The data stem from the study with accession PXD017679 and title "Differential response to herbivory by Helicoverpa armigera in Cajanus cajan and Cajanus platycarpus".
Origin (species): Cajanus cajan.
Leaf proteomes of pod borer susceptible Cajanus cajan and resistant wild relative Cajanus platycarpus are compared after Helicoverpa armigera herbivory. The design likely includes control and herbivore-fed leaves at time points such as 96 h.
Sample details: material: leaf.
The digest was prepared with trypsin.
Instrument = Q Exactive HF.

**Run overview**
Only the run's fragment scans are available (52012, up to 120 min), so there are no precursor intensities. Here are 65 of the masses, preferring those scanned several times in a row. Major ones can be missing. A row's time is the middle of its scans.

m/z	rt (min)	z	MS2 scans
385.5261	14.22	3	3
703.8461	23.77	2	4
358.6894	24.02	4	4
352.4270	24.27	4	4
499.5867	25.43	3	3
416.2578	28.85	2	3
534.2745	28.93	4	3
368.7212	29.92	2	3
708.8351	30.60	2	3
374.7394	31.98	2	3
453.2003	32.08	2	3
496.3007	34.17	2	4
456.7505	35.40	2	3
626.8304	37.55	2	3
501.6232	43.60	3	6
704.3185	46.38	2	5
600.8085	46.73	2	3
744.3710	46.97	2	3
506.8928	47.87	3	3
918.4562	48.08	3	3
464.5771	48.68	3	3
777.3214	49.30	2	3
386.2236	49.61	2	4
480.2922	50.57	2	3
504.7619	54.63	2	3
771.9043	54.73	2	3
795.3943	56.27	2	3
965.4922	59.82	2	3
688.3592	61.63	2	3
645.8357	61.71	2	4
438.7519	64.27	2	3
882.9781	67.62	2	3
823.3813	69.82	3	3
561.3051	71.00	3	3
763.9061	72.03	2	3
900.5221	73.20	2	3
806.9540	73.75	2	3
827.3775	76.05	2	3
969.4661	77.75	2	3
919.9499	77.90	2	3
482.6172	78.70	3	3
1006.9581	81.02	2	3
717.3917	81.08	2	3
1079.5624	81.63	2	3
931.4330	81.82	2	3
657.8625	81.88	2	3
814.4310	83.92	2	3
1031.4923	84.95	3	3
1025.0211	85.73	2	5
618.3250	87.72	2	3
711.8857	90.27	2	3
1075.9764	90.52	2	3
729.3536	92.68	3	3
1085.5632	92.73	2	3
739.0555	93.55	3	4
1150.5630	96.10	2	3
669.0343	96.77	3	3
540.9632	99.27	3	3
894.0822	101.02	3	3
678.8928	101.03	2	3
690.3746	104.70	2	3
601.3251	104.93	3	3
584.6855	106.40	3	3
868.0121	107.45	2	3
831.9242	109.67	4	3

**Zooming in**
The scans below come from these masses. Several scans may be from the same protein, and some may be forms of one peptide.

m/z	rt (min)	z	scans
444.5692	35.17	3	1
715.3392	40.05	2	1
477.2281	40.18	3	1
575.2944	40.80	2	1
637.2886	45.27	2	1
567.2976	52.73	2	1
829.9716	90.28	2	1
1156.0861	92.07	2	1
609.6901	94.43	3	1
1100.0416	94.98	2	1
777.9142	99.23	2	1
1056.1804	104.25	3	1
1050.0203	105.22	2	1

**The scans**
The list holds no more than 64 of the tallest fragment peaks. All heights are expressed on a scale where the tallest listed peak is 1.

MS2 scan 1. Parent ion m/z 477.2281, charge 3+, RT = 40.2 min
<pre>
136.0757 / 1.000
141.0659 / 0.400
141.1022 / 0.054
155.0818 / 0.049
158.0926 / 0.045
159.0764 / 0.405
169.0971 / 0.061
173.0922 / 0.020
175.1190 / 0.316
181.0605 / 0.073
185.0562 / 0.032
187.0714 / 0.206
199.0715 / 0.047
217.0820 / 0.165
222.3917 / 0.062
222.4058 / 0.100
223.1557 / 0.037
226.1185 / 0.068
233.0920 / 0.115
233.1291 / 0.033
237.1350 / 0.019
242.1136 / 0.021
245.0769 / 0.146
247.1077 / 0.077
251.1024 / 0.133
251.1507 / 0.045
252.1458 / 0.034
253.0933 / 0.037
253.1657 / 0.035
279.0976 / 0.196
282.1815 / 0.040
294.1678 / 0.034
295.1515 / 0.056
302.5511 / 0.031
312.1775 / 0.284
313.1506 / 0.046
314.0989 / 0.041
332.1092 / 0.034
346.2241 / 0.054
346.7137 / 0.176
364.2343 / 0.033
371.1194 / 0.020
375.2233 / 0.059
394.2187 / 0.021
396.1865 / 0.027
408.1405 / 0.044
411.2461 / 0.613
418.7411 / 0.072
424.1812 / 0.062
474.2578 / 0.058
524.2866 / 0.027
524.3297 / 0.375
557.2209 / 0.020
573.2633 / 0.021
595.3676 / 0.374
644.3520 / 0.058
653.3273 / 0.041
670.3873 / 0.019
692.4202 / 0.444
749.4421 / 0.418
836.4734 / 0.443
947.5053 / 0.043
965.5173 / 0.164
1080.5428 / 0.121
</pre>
Candidates:
  GEYDESGPAIVHR (confidence 0.99)
What each peak is: 175.1190 [y1] | 312.1775 [y2] | 411.2461 [y3] | 524.3297 [y4] | 595.3676 [y5] | 692.4202 [y6] | 346.7137 [y6^2] | 749.4421 [y7] | 375.2233 [y7^2] | 836.4734 [y8] | 418.7411 [y8^2] | 965.5173 [y9] | 1080.5428 [y10] | 187.0714 [b2] | 158.0926 [y1-NH3] | 294.1678 [y2-H2O] | 295.1515 [y2-NH3] | 394.2187 [y3-NH3] | 947.5053 [y9-H2O] | 474.2578 [y9-H2O^2] | 159.0764 [a2] | 141.1022 [internal PA-CO] | 155.0818 [internal GP] | 169.0971 [internal PA] | 199.0715 [internal ES-H2O] | 217.0820 [internal ES] | 226.1185 [internal GPA] | 237.1350 [internal VH] | 242.1136 [internal SGP] | 245.0769 [internal DE] | 251.1024 [internal YD-CO] | 279.0976 [internal YD] | 282.1815 [internal PAI] | 313.1506 [internal SGPA] | 314.0989 [internal DES-H2O] | 332.1092 [internal DES] | 408.1405 [internal EYD] | 136.0757 [immonium Y]

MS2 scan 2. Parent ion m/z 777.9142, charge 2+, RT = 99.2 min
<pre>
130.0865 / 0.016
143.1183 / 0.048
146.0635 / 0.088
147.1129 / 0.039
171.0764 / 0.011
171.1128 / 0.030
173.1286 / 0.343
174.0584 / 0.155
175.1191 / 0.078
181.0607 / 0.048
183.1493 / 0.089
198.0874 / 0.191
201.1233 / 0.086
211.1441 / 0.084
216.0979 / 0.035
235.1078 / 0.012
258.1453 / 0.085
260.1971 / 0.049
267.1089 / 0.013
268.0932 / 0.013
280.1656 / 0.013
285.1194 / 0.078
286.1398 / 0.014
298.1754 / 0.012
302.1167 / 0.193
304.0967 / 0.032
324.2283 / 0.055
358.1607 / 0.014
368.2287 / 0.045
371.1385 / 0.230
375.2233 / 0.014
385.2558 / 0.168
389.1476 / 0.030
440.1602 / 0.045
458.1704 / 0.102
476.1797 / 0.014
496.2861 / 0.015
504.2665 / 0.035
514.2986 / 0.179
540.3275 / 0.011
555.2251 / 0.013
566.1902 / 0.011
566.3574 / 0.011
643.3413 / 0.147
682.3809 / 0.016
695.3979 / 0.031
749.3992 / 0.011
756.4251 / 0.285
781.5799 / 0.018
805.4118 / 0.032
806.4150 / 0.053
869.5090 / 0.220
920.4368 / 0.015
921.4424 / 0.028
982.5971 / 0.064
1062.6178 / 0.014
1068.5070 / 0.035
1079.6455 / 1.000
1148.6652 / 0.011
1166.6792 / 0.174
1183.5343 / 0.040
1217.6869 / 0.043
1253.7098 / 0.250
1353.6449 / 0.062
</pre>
Candidates:
  (ac)-MQSSPLLLEEPIR (confidence 0.99)
What each peak is: 175.1191 [y1] | 385.2558 [y3] | 514.2986 [y4] | 643.3413 [y5] | 756.4251 [y6] | 869.5090 [y7] | 982.5971 [y8] | 1079.6455 [y9] | 540.3275 [y9^2] | 1166.6792 [y10] | 1253.7098 [y11] | 174.0584 [b1] | 302.1167 [b2] | 389.1476 [b3] | 476.1797 [b4] | 368.2287 [y3-NH3] | 496.2861 [y4-H2O] | 1062.6178 [y9-NH3] | 1148.6652 [y10-H2O] | 682.3809 [y12-H2O^2] | 371.1385 [b3-H2O] | 458.1704 [b4-H2O] | 555.2251 [b5-H2O] | 146.0635 [a1] | 183.1493 [internal PL-CO] | 198.0874 [internal QS-H2O] | 211.1441 [internal PL] | 216.0979 [internal QS] | 280.1656 [internal SPL-H2O] | 298.1754 [internal SPL] | 324.2283 [internal PLL] | 566.3574 [internal PLLLE] | 695.3979 [internal PLLLEE]

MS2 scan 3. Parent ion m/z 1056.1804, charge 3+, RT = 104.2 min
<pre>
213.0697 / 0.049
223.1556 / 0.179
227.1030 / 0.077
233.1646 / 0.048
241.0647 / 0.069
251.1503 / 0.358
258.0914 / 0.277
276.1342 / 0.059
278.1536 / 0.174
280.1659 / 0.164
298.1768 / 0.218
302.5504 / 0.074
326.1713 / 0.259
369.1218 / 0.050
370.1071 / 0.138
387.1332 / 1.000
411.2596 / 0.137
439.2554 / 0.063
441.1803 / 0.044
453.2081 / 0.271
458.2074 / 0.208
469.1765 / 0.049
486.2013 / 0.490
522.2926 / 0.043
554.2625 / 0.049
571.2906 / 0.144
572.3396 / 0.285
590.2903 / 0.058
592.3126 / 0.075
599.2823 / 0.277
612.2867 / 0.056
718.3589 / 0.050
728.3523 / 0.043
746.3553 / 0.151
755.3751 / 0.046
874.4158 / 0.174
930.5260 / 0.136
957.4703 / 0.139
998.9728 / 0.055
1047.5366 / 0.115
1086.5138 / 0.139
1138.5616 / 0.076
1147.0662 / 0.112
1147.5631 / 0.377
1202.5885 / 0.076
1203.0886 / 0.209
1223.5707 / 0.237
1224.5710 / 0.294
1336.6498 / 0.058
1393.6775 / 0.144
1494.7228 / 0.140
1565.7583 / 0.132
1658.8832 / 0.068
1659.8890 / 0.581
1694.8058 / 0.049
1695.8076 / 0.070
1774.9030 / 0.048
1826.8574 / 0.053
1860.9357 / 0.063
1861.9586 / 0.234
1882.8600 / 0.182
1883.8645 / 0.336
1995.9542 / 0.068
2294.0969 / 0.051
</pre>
Candidates:
  C(cam)PEVLFQPSLIGMEATGIHETTYNSIMK (confidence 0.99)
What each peak is: 278.1536 [y2] | 592.3126 [y5] | 755.3751 [y6] | 957.4703 [y8] | 1086.5138 [y9] | 1223.5707 [y10] | 612.2867 [y10^2] | 1336.6498 [y11] | 1393.6775 [y12] | 1494.7228 [y13] | 1565.7583 [y14] | 1694.8058 [y15] | 1882.8600 [y17] | 1995.9542 [y18] | 1147.0662 [y21^2] | 258.0914 [b2] | 387.1332 [b3] | 486.2013 [b4] | 599.2823 [b5] | 746.3553 [b6] | 874.4158 [b7] | 1138.5616 [y21-NH3^2] | 1202.5885 [y22-NH3^2] | 369.1218 [b3-H2O] | 2294.0969 [b21-NH3] | 458.2074 [a4] | 571.2906 [a5] | 718.3589 [a6] | 227.1030 [internal PE] | 276.1342 [internal FQ] | 280.1659 [internal PSL-H2O] | 298.1768 [internal PSL] | 326.1713 [internal PEV] | 411.2596 [internal PSLI] | 439.2554 [internal PEVL] | 1203.0886 [y22-NH3^2 13C] | 1224.5710 [y10 13C] | 1695.8076 [y15 13C] | 1883.8645 [y17 13C]
Another precursor seems to contribute: HLSDPFGNNLLTVIAGSAER, charge 2, m/z 1056.05; its peaks: 251.1503 [b2] | 453.2081 [b4] | 590.2903 [y6] | 1658.8832 [y16] | 1860.9357 [y18]

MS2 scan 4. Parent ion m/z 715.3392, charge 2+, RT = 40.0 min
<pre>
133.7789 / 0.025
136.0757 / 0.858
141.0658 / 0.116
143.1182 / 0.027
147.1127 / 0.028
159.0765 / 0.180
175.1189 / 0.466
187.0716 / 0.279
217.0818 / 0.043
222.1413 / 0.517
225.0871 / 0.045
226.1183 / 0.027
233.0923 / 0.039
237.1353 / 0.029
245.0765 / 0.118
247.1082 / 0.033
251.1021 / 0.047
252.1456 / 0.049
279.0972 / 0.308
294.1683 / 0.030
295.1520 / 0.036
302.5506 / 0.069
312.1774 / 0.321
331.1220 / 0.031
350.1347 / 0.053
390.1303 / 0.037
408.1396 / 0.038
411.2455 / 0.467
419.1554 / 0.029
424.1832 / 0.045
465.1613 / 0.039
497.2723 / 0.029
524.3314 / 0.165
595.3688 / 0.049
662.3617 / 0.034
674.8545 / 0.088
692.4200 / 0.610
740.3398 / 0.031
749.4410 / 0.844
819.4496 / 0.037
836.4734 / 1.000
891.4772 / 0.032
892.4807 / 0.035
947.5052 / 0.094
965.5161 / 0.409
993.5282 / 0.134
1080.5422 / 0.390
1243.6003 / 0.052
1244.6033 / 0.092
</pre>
The same neutral mass as scan 1, at another charge and at about the same time. Shared peaks include that scan's y3, y4, y5, y6, y7, y8, y9 and y10.
Candidates:
  GEYDESGPAIVHR (confidence 0.99)
What each peak is: 175.1189 [y1] | 312.1774 [y2] | 411.2455 [y3] | 524.3314 [y4] | 595.3688 [y5] | 692.4200 [y6] | 749.4410 [y7] | 836.4734 [y8] | 965.5161 [y9] | 1080.5422 [y10] | 1243.6003 [y11] | 187.0716 [b2] | 350.1347 [b3] | 465.1613 [b4] | 294.1683 [y2-H2O] | 295.1520 [y2-NH3] | 819.4496 [y8-NH3] | 947.5052 [y9-H2O] | 159.0765 [a2] | 217.0818 [internal ES] | 226.1183 [internal GPA] | 237.1353 [internal VH] | 245.0765 [internal DE] | 251.1021 [internal YD-CO] | 279.0972 [internal YD] | 390.1303 [internal EYD-H2O] | 408.1396 [internal EYD] | 136.0757 [immonium Y]

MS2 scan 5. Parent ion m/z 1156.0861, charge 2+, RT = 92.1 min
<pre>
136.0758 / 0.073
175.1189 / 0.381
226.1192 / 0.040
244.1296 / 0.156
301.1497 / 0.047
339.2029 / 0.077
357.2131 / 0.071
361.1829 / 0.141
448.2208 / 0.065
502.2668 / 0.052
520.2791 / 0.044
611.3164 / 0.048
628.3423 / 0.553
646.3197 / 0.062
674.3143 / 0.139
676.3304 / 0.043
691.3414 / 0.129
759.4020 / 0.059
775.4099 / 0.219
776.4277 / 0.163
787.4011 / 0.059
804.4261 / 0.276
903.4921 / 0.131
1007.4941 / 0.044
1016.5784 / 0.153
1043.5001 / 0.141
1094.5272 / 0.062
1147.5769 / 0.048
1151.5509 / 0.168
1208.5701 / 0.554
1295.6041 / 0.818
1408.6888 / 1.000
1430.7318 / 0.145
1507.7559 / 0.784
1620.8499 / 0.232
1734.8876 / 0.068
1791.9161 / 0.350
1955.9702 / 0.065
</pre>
Candidates:
  KDLYGNIVLSGGSTMFPGIADR (confidence 0.99)
What each peak is: 175.1189 [y1] | 361.1829 [y3] | 628.3423 [y6] | 775.4099 [y7] | 1007.4941 [y9] | 1094.5272 [y10] | 1151.5509 [y11] | 1208.5701 [y12] | 1295.6041 [y13] | 1408.6888 [y14] | 1507.7559 [y15] | 1620.8499 [y16] | 1734.8876 [y17] | 1791.9161 [y18] | 244.1296 [b2] | 357.2131 [b3] | 520.2791 [b4] | 691.3414 [b6] | 804.4261 [b7] | 903.4921 [b8] | 1016.5784 [b9] | 611.3164 [y6-NH3] | 226.1192 [b2-H2O] | 339.2029 [b3-H2O] | 502.2668 [b4-H2O] | 674.3143 [b6-NH3] | 787.4011 [b7-NH3] | 776.4277 [a7] | 1147.5769 [prec-NH3^2] | 448.2208 [internal LYGN] | 136.0758 [immonium Y]

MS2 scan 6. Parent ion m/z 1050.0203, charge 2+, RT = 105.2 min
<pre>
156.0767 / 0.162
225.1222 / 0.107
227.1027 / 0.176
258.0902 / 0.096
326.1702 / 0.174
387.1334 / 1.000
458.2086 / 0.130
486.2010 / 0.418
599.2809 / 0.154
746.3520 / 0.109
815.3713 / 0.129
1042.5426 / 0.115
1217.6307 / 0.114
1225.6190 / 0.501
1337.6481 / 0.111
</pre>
Compared with scan 3, the neutral mass is about 1067.49 Da lighter. The peaks in common include scan 3's b2, b3, b4, b5 and b6. Shifted by that mass: that scan's y10 to 156.0767 (y1 here), y17 to 815.3713 (y8 here).
Candidates:
  C(cam)PEVLFQPSLIGMEATGIH (confidence 0.90)
What each peak is: 156.0767 [y1] | 815.3713 [y8] | 1225.6190 [y12] | 258.0902 [b2] | 387.1334 [b3] | 486.2010 [b4] | 599.2809 [b5] | 746.3520 [b6] | 458.2086 [a4] | 227.1027 [internal PE] | 326.1702 [internal PEV]

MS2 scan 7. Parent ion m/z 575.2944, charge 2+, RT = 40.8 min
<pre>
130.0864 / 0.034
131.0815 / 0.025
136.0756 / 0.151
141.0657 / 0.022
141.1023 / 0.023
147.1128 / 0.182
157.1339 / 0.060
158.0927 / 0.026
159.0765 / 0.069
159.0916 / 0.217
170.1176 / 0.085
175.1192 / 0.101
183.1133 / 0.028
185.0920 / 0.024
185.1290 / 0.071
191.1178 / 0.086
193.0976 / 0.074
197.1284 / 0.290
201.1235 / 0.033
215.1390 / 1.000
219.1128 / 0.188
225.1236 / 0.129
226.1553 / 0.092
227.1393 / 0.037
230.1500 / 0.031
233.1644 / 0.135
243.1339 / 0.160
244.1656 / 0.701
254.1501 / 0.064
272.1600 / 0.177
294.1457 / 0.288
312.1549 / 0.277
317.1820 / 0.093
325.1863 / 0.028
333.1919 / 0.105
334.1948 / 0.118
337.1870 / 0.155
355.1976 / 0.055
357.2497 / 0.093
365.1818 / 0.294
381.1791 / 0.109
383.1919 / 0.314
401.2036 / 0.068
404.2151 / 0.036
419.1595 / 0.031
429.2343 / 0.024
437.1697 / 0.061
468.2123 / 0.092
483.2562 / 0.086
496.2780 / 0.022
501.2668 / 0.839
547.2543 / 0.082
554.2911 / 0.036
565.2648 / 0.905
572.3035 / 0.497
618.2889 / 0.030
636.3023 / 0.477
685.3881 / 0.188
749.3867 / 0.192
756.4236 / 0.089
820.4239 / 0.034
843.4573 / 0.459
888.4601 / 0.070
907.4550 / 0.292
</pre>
Candidates:
  EISALAPSSM(ox)K (confidence 0.99)
What each peak is: 147.1128 [y1] | 294.1457 [y2] | 381.1791 [y3] | 468.2123 [y4] | 565.2648 [y5] | 636.3023 [y6] | 749.3867 [y7] | 820.4239 [y8] | 907.4550 [y9] | 243.1339 [b2] | 401.2036 [b4] | 130.0864 [y1-NH3] | 230.1500 [y2-CH4SO] | 317.1820 [y3-CH4SO] | 404.2151 [y4-CH4SO] | 501.2668 [y5-CH4SO] | 547.2543 [y5-H2O] | 572.3035 [y6-CH4SO] | 618.2889 [y6-H2O] | 685.3881 [y7-CH4SO] | 756.4236 [y8-CH4SO] | 843.4573 [y9-CH4SO] | 225.1236 [b2-H2O] | 312.1549 [b3-H2O] | 383.1919 [b4-H2O] | 496.2780 [b5-H2O] | 215.1390 [a2] | 131.0815 [internal SA-CO] | 141.0657 [internal SA-H2O] | 157.1339 [internal AL-CO] | 159.0765 [internal SA] | 183.1133 [internal IS-H2O] | 185.0920 [internal PS] | 185.1290 [internal AL] | 201.1235 [internal IS] | 254.1501 [internal ISA-H2O] | 272.1600 [internal ISA] | 419.1595 [internal PSSM(ox)]

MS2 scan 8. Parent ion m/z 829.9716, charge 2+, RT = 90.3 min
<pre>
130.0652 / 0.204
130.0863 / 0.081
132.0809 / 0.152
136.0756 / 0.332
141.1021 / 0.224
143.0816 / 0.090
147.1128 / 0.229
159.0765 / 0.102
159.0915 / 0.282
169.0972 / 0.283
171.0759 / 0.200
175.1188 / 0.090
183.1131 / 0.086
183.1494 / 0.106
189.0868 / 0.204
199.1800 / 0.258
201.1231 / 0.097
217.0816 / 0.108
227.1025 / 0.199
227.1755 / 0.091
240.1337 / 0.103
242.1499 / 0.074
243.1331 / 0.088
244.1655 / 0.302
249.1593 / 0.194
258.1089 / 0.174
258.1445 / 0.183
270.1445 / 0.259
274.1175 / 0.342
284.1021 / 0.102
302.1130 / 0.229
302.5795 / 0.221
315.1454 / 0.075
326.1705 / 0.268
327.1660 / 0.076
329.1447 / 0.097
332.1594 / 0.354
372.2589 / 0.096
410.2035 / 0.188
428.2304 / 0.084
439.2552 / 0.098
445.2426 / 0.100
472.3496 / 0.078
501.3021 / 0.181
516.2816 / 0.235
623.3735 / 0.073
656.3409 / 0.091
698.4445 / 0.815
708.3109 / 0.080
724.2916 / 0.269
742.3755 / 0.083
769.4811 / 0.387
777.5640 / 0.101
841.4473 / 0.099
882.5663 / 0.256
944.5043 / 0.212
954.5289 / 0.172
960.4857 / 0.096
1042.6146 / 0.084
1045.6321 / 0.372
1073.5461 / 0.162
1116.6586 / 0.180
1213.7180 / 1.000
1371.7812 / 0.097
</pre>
Candidates:
  STVGTPAYIAPEVLLK (confidence 0.99)
What each peak is: 147.1128 [y1] | 472.3496 [y4] | 698.4445 [y6] | 769.4811 [y7] | 882.5663 [y8] | 1045.6321 [y9] | 1116.6586 [y10] | 1213.7180 [y11] | 1371.7812 [y13] | 189.0868 [b2] | 130.0863 [y1-NH3] | 171.0759 [b2-H2O] | 270.1445 [b3-H2O] | 327.1660 [b4-H2O] | 240.1337 [internal TVG-H2O] | 258.1445 [internal TVG] | 326.1705 [internal PEV] | 332.1594 [internal PAY] | 439.2552 [internal PEVL] | 445.2426 [internal PAYI] | 516.2816 [internal PAYIA] | 136.0756 [immonium Y]

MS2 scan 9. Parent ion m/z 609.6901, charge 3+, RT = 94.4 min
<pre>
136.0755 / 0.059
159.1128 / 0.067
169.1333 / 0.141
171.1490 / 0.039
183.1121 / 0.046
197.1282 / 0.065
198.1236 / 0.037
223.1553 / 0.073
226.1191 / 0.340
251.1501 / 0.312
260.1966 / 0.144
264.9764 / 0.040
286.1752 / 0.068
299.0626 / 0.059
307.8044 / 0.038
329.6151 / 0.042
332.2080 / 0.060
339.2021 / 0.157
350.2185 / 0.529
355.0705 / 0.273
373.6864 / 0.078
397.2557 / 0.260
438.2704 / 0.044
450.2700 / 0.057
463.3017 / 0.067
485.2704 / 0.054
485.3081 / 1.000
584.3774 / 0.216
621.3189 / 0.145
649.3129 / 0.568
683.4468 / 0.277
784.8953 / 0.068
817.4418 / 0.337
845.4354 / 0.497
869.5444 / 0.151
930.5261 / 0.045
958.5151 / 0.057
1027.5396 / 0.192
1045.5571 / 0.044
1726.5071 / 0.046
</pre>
Candidates:
  YRPTMPVISVVVPQLK (confidence 0.99)
What each peak is: 260.1966 [y2] | 485.3081 [y4] | 584.3774 [y5] | 683.4468 [y6] | 869.5444 [y8] | 649.3129 [b5] | 373.6864 [b6^2] | 845.4354 [b7] | 958.5151 [b8] | 1045.5571 [b9] | 1027.5396 [b9-H2O] | 621.3189 [a5] | 817.4418 [a7] | 930.5261 [a8] | 169.1333 [internal PV-CO] | 197.1282 [internal PV] | 198.1236 [internal PQ-CO] | 226.1191 [internal PQ] | 286.1752 [internal SVV] | 339.2021 [internal PQL] | 438.2704 [internal VPQL] | 136.0755 [immonium Y]

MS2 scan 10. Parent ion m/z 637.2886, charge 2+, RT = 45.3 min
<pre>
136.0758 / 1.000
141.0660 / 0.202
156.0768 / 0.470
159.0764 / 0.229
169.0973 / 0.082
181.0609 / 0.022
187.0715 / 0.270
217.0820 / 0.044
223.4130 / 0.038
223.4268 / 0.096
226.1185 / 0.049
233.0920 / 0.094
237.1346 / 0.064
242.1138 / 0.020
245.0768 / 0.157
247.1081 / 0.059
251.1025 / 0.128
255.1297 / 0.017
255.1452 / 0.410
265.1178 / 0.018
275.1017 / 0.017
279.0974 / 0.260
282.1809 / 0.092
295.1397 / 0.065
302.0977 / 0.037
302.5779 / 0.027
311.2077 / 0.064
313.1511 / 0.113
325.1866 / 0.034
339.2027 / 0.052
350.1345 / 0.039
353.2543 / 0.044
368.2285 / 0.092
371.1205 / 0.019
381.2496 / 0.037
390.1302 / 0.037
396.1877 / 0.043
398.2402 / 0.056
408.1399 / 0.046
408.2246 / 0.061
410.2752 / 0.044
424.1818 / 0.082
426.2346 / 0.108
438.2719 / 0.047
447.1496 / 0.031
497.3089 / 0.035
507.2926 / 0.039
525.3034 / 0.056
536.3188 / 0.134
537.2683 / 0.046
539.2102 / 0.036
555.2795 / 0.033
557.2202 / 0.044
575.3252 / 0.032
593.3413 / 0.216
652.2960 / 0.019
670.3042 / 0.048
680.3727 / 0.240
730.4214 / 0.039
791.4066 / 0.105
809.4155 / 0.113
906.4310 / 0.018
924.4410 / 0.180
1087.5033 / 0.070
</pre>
Relative to scan 1, the neutral mass is about 156.10 Da lighter. Shared peaks include scan 1's b2. Shifted by that mass: scan 1's y2 to 156.0768 (y1 here), y3 to 255.1452 (y2 here), y4 to 368.2285 (y3 here), y6 to 536.3188 (y5 here), y7 to 593.3413 (y6 here).
Candidates:
  GEYDESGPAIVH (confidence 0.99)
What each peak is: 156.0768 [y1] | 255.1452 [y2] | 368.2285 [y3] | 536.3188 [y5] | 593.3413 [y6] | 680.3727 [y7] | 809.4155 [y8] | 924.4410 [y9] | 1087.5033 [y10] | 187.0715 [b2] | 350.1345 [b3] | 237.1346 [y2-H2O] | 791.4066 [y8-H2O] | 906.4310 [y9-H2O] | 447.1496 [b4-H2O] | 159.0764 [a2] | 169.0973 [internal PA] | 217.0820 [internal ES] | 226.1185 [internal GPA] | 242.1138 [internal SGP] | 245.0768 [internal DE] | 251.1025 [internal YD-CO] | 279.0974 [internal YD] | 282.1809 [internal PAI] | 313.1511 [internal SGPA] | 339.2027 [internal GPAI] | 381.2496 [internal PAIV] | 390.1302 [internal EYD-H2O] | 408.1399 [internal EYD] | 136.0758 [immonium Y]

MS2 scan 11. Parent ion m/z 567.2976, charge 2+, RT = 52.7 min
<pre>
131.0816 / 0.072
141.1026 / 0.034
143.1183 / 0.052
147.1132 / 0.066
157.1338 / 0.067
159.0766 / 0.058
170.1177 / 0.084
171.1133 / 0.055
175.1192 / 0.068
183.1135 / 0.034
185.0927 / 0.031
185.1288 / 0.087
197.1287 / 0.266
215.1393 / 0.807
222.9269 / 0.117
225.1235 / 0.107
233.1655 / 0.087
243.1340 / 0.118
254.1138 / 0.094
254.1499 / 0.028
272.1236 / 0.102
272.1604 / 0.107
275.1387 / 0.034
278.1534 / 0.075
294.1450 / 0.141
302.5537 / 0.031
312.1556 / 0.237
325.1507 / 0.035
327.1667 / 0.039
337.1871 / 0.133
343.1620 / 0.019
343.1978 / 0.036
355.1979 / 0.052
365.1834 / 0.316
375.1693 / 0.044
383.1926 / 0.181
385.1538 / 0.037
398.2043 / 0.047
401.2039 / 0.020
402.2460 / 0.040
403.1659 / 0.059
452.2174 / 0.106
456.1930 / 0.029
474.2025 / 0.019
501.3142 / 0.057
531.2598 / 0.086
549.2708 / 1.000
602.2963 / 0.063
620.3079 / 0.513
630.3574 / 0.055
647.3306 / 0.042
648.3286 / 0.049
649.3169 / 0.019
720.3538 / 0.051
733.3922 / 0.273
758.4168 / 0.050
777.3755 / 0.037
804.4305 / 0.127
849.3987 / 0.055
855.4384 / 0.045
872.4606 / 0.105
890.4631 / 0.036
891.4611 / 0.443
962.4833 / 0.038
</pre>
Relative to scan 7, this peptide measures about 15.99 Da lighter. Shared peaks include scan 7's b2, b4 and y1. Moved by the same mass: that scan's y2 to 278.1534, y3 to 365.1834, y4 to 452.2174, y5 to 549.2708, y6 to 620.3079.
Candidates:
  EISALAPSSMK (confidence 0.99)
What each peak is: 147.1132 [y1] | 278.1534 [y2] | 365.1834 [y3] | 452.2174 [y4] | 549.2708 [y5] | 275.1387 [y5^2] | 620.3079 [y6] | 733.3922 [y7] | 804.4305 [y8] | 891.4611 [y9] | 243.1340 [b2] | 401.2039 [b4] | 531.2598 [y5-H2O] | 602.2963 [y6-H2O] | 225.1235 [b2-H2O] | 312.1556 [b3-H2O] | 383.1926 [b4-H2O] | 215.1393 [a2] | 131.0816 [internal SA-CO] | 157.1338 [internal AL-CO] | 159.0766 [internal SA] | 185.0927 [internal PS] | 185.1288 [internal AL] | 254.1138 [internal PSS-H2O] | 254.1499 [internal ISA-H2O] | 272.1236 [internal PSS] | 272.1604 [internal ISA] | 343.1620 [internal APSS] | 343.1978 [internal SALA] | 403.1659 [internal PSSM]

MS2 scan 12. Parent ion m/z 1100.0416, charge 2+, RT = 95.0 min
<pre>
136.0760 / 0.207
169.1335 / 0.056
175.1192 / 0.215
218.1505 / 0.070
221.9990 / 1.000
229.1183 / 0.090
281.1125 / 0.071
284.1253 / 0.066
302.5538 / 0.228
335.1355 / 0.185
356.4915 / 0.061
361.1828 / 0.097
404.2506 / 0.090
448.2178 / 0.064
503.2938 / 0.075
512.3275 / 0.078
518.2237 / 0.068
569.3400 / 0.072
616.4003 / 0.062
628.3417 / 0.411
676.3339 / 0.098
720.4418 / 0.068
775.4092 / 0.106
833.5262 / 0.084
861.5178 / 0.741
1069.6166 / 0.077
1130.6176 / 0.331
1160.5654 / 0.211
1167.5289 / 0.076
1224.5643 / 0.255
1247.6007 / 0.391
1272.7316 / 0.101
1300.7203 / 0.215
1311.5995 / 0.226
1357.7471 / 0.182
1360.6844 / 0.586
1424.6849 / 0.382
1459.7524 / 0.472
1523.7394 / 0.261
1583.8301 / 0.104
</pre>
Compared with scan 5, the neutral mass is about 112.09 Da lighter. Recurring here: scan 5's y1, y3 and y6.
Candidates:
  DLYGNIVLSGGSTM(ox)FPGIADR (confidence 0.99)
What each peak is: 175.1192 [y1] | 361.1828 [y3] | 628.3417 [y6] | 1167.5289 [y11] | 1224.5643 [y12] | 1311.5995 [y13] | 1523.7394 [y15] | 229.1183 [b2] | 676.3339 [b6] | 775.4092 [b7] | 1424.6849 [b14] | 1160.5654 [y12-CH4SO] | 1247.6007 [y13-CH4SO] | 1360.6844 [y14-CH4SO] | 1459.7524 [y15-CH4SO] | 335.1355 [internal YGN] | 448.2178 [internal LYGN] | 136.0760 [immonium Y]
Another precursor seems to contribute: RYTITLLPGDGIGPEVISVAK, charge 2, m/z 1100.12; its peaks: 218.1505 [y2] | 404.2506 [y4] | 616.4003 [y6] | 861.5178 [b7] | 1130.6176 [b10] | 1300.7203 [b12] | 1357.7471 [b13]

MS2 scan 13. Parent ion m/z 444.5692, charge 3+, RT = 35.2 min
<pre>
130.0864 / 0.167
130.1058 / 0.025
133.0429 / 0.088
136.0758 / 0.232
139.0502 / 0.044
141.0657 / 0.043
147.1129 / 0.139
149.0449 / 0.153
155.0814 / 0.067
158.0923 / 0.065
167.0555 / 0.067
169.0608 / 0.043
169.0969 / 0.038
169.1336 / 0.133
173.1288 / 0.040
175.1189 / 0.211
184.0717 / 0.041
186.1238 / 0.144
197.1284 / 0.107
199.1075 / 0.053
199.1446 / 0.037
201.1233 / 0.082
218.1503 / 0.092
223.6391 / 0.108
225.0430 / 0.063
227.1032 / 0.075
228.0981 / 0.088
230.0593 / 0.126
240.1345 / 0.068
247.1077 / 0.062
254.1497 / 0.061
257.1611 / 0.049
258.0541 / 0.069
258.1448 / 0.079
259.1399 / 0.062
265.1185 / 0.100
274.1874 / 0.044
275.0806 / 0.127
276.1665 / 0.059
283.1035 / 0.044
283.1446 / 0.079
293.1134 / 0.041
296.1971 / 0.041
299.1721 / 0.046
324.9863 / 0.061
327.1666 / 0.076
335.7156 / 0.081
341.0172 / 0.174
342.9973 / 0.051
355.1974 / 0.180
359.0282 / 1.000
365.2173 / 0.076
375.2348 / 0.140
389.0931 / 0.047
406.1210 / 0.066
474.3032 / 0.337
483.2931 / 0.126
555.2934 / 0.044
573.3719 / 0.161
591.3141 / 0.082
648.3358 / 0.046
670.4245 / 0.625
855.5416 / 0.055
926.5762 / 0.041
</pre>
Candidates:
  C(cam)NMAGKPVVVTR (confidence 0.99)
What each peak is: 175.1189 [y1] | 276.1665 [y2] | 375.2348 [y3] | 474.3032 [y4] | 573.3719 [y5] | 670.4245 [y6] | 335.7156 [y6^2] | 855.5416 [y8] | 926.5762 [y9] | 275.0806 [b2] | 406.1210 [b3] | 158.0923 [y1-NH3] | 259.1399 [y2-NH3] | 258.0541 [b2-NH3] | 389.0931 [b3-NH3] | 133.0429 [a1] | 257.1611 [internal AGK] | 296.1971 [internal PVV]

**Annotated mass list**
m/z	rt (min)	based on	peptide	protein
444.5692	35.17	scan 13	C(cam)NMAGKPVVVTR	Pyruvate kinase (A0A151R753)
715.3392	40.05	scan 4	GEYDESGPAIVHR	Actin-101 family (A0A151T7V4)
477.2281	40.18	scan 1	GEYDESGPAIVHR	Actin-101 family (A0A151T7V4)
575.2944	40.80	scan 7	EISALAPSSM(ox)K	Actin-101 family (A0A151T7V4)
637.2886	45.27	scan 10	GEYDESGPAIVH	Actin-101 family (A0A151T7V4)
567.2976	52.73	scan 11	EISALAPSSMK	Actin-101 family (A0A151T7V4)
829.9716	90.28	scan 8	STVGTPAYIAPEVLLK	a variant or close relative of non-specific serine/threonine protein kinase (A0A151S2E5)
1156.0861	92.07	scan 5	KDLYGNIVLSGGSTMFPGIADR	Actin-101 family (A0A151T7V4)
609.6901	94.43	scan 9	YRPTMPVISVVVPQLK	Pyruvate kinase (A0A151R753)
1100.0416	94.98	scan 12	DLYGNIVLSGGSTM(ox)FPGIADR	Actin-101 family (A0A151T7V4)
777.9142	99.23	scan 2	(ac)-MQSSPLLLEEPIR	Pyruvate kinase (A0A151R753)
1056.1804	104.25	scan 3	C(cam)PEVLFQPSLIGMEATGIHETTYNSIMK	Actin-101 family (A0A151T7V4)
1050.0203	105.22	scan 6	C(cam)PEVLFQPSLIGMEATGIH	Actin-101 family (A0A151T7V4)

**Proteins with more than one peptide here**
- Scans 1, 3, 4, 5, 6, 7, 10, 11 and 12: 7 peptides of Actin-101 family (KK1_017682, A0A151T7V4). These scans cover residues 241-268, 275-296, 300-310 and 344-356 of its 359 residues.
- Scans 2, 9 and 13: 3 peptides of Pyruvate kinase (KK1_040365, A0A151R753). These scans cover residues 1-13, 302-313 and 428-443 of its 526 residues.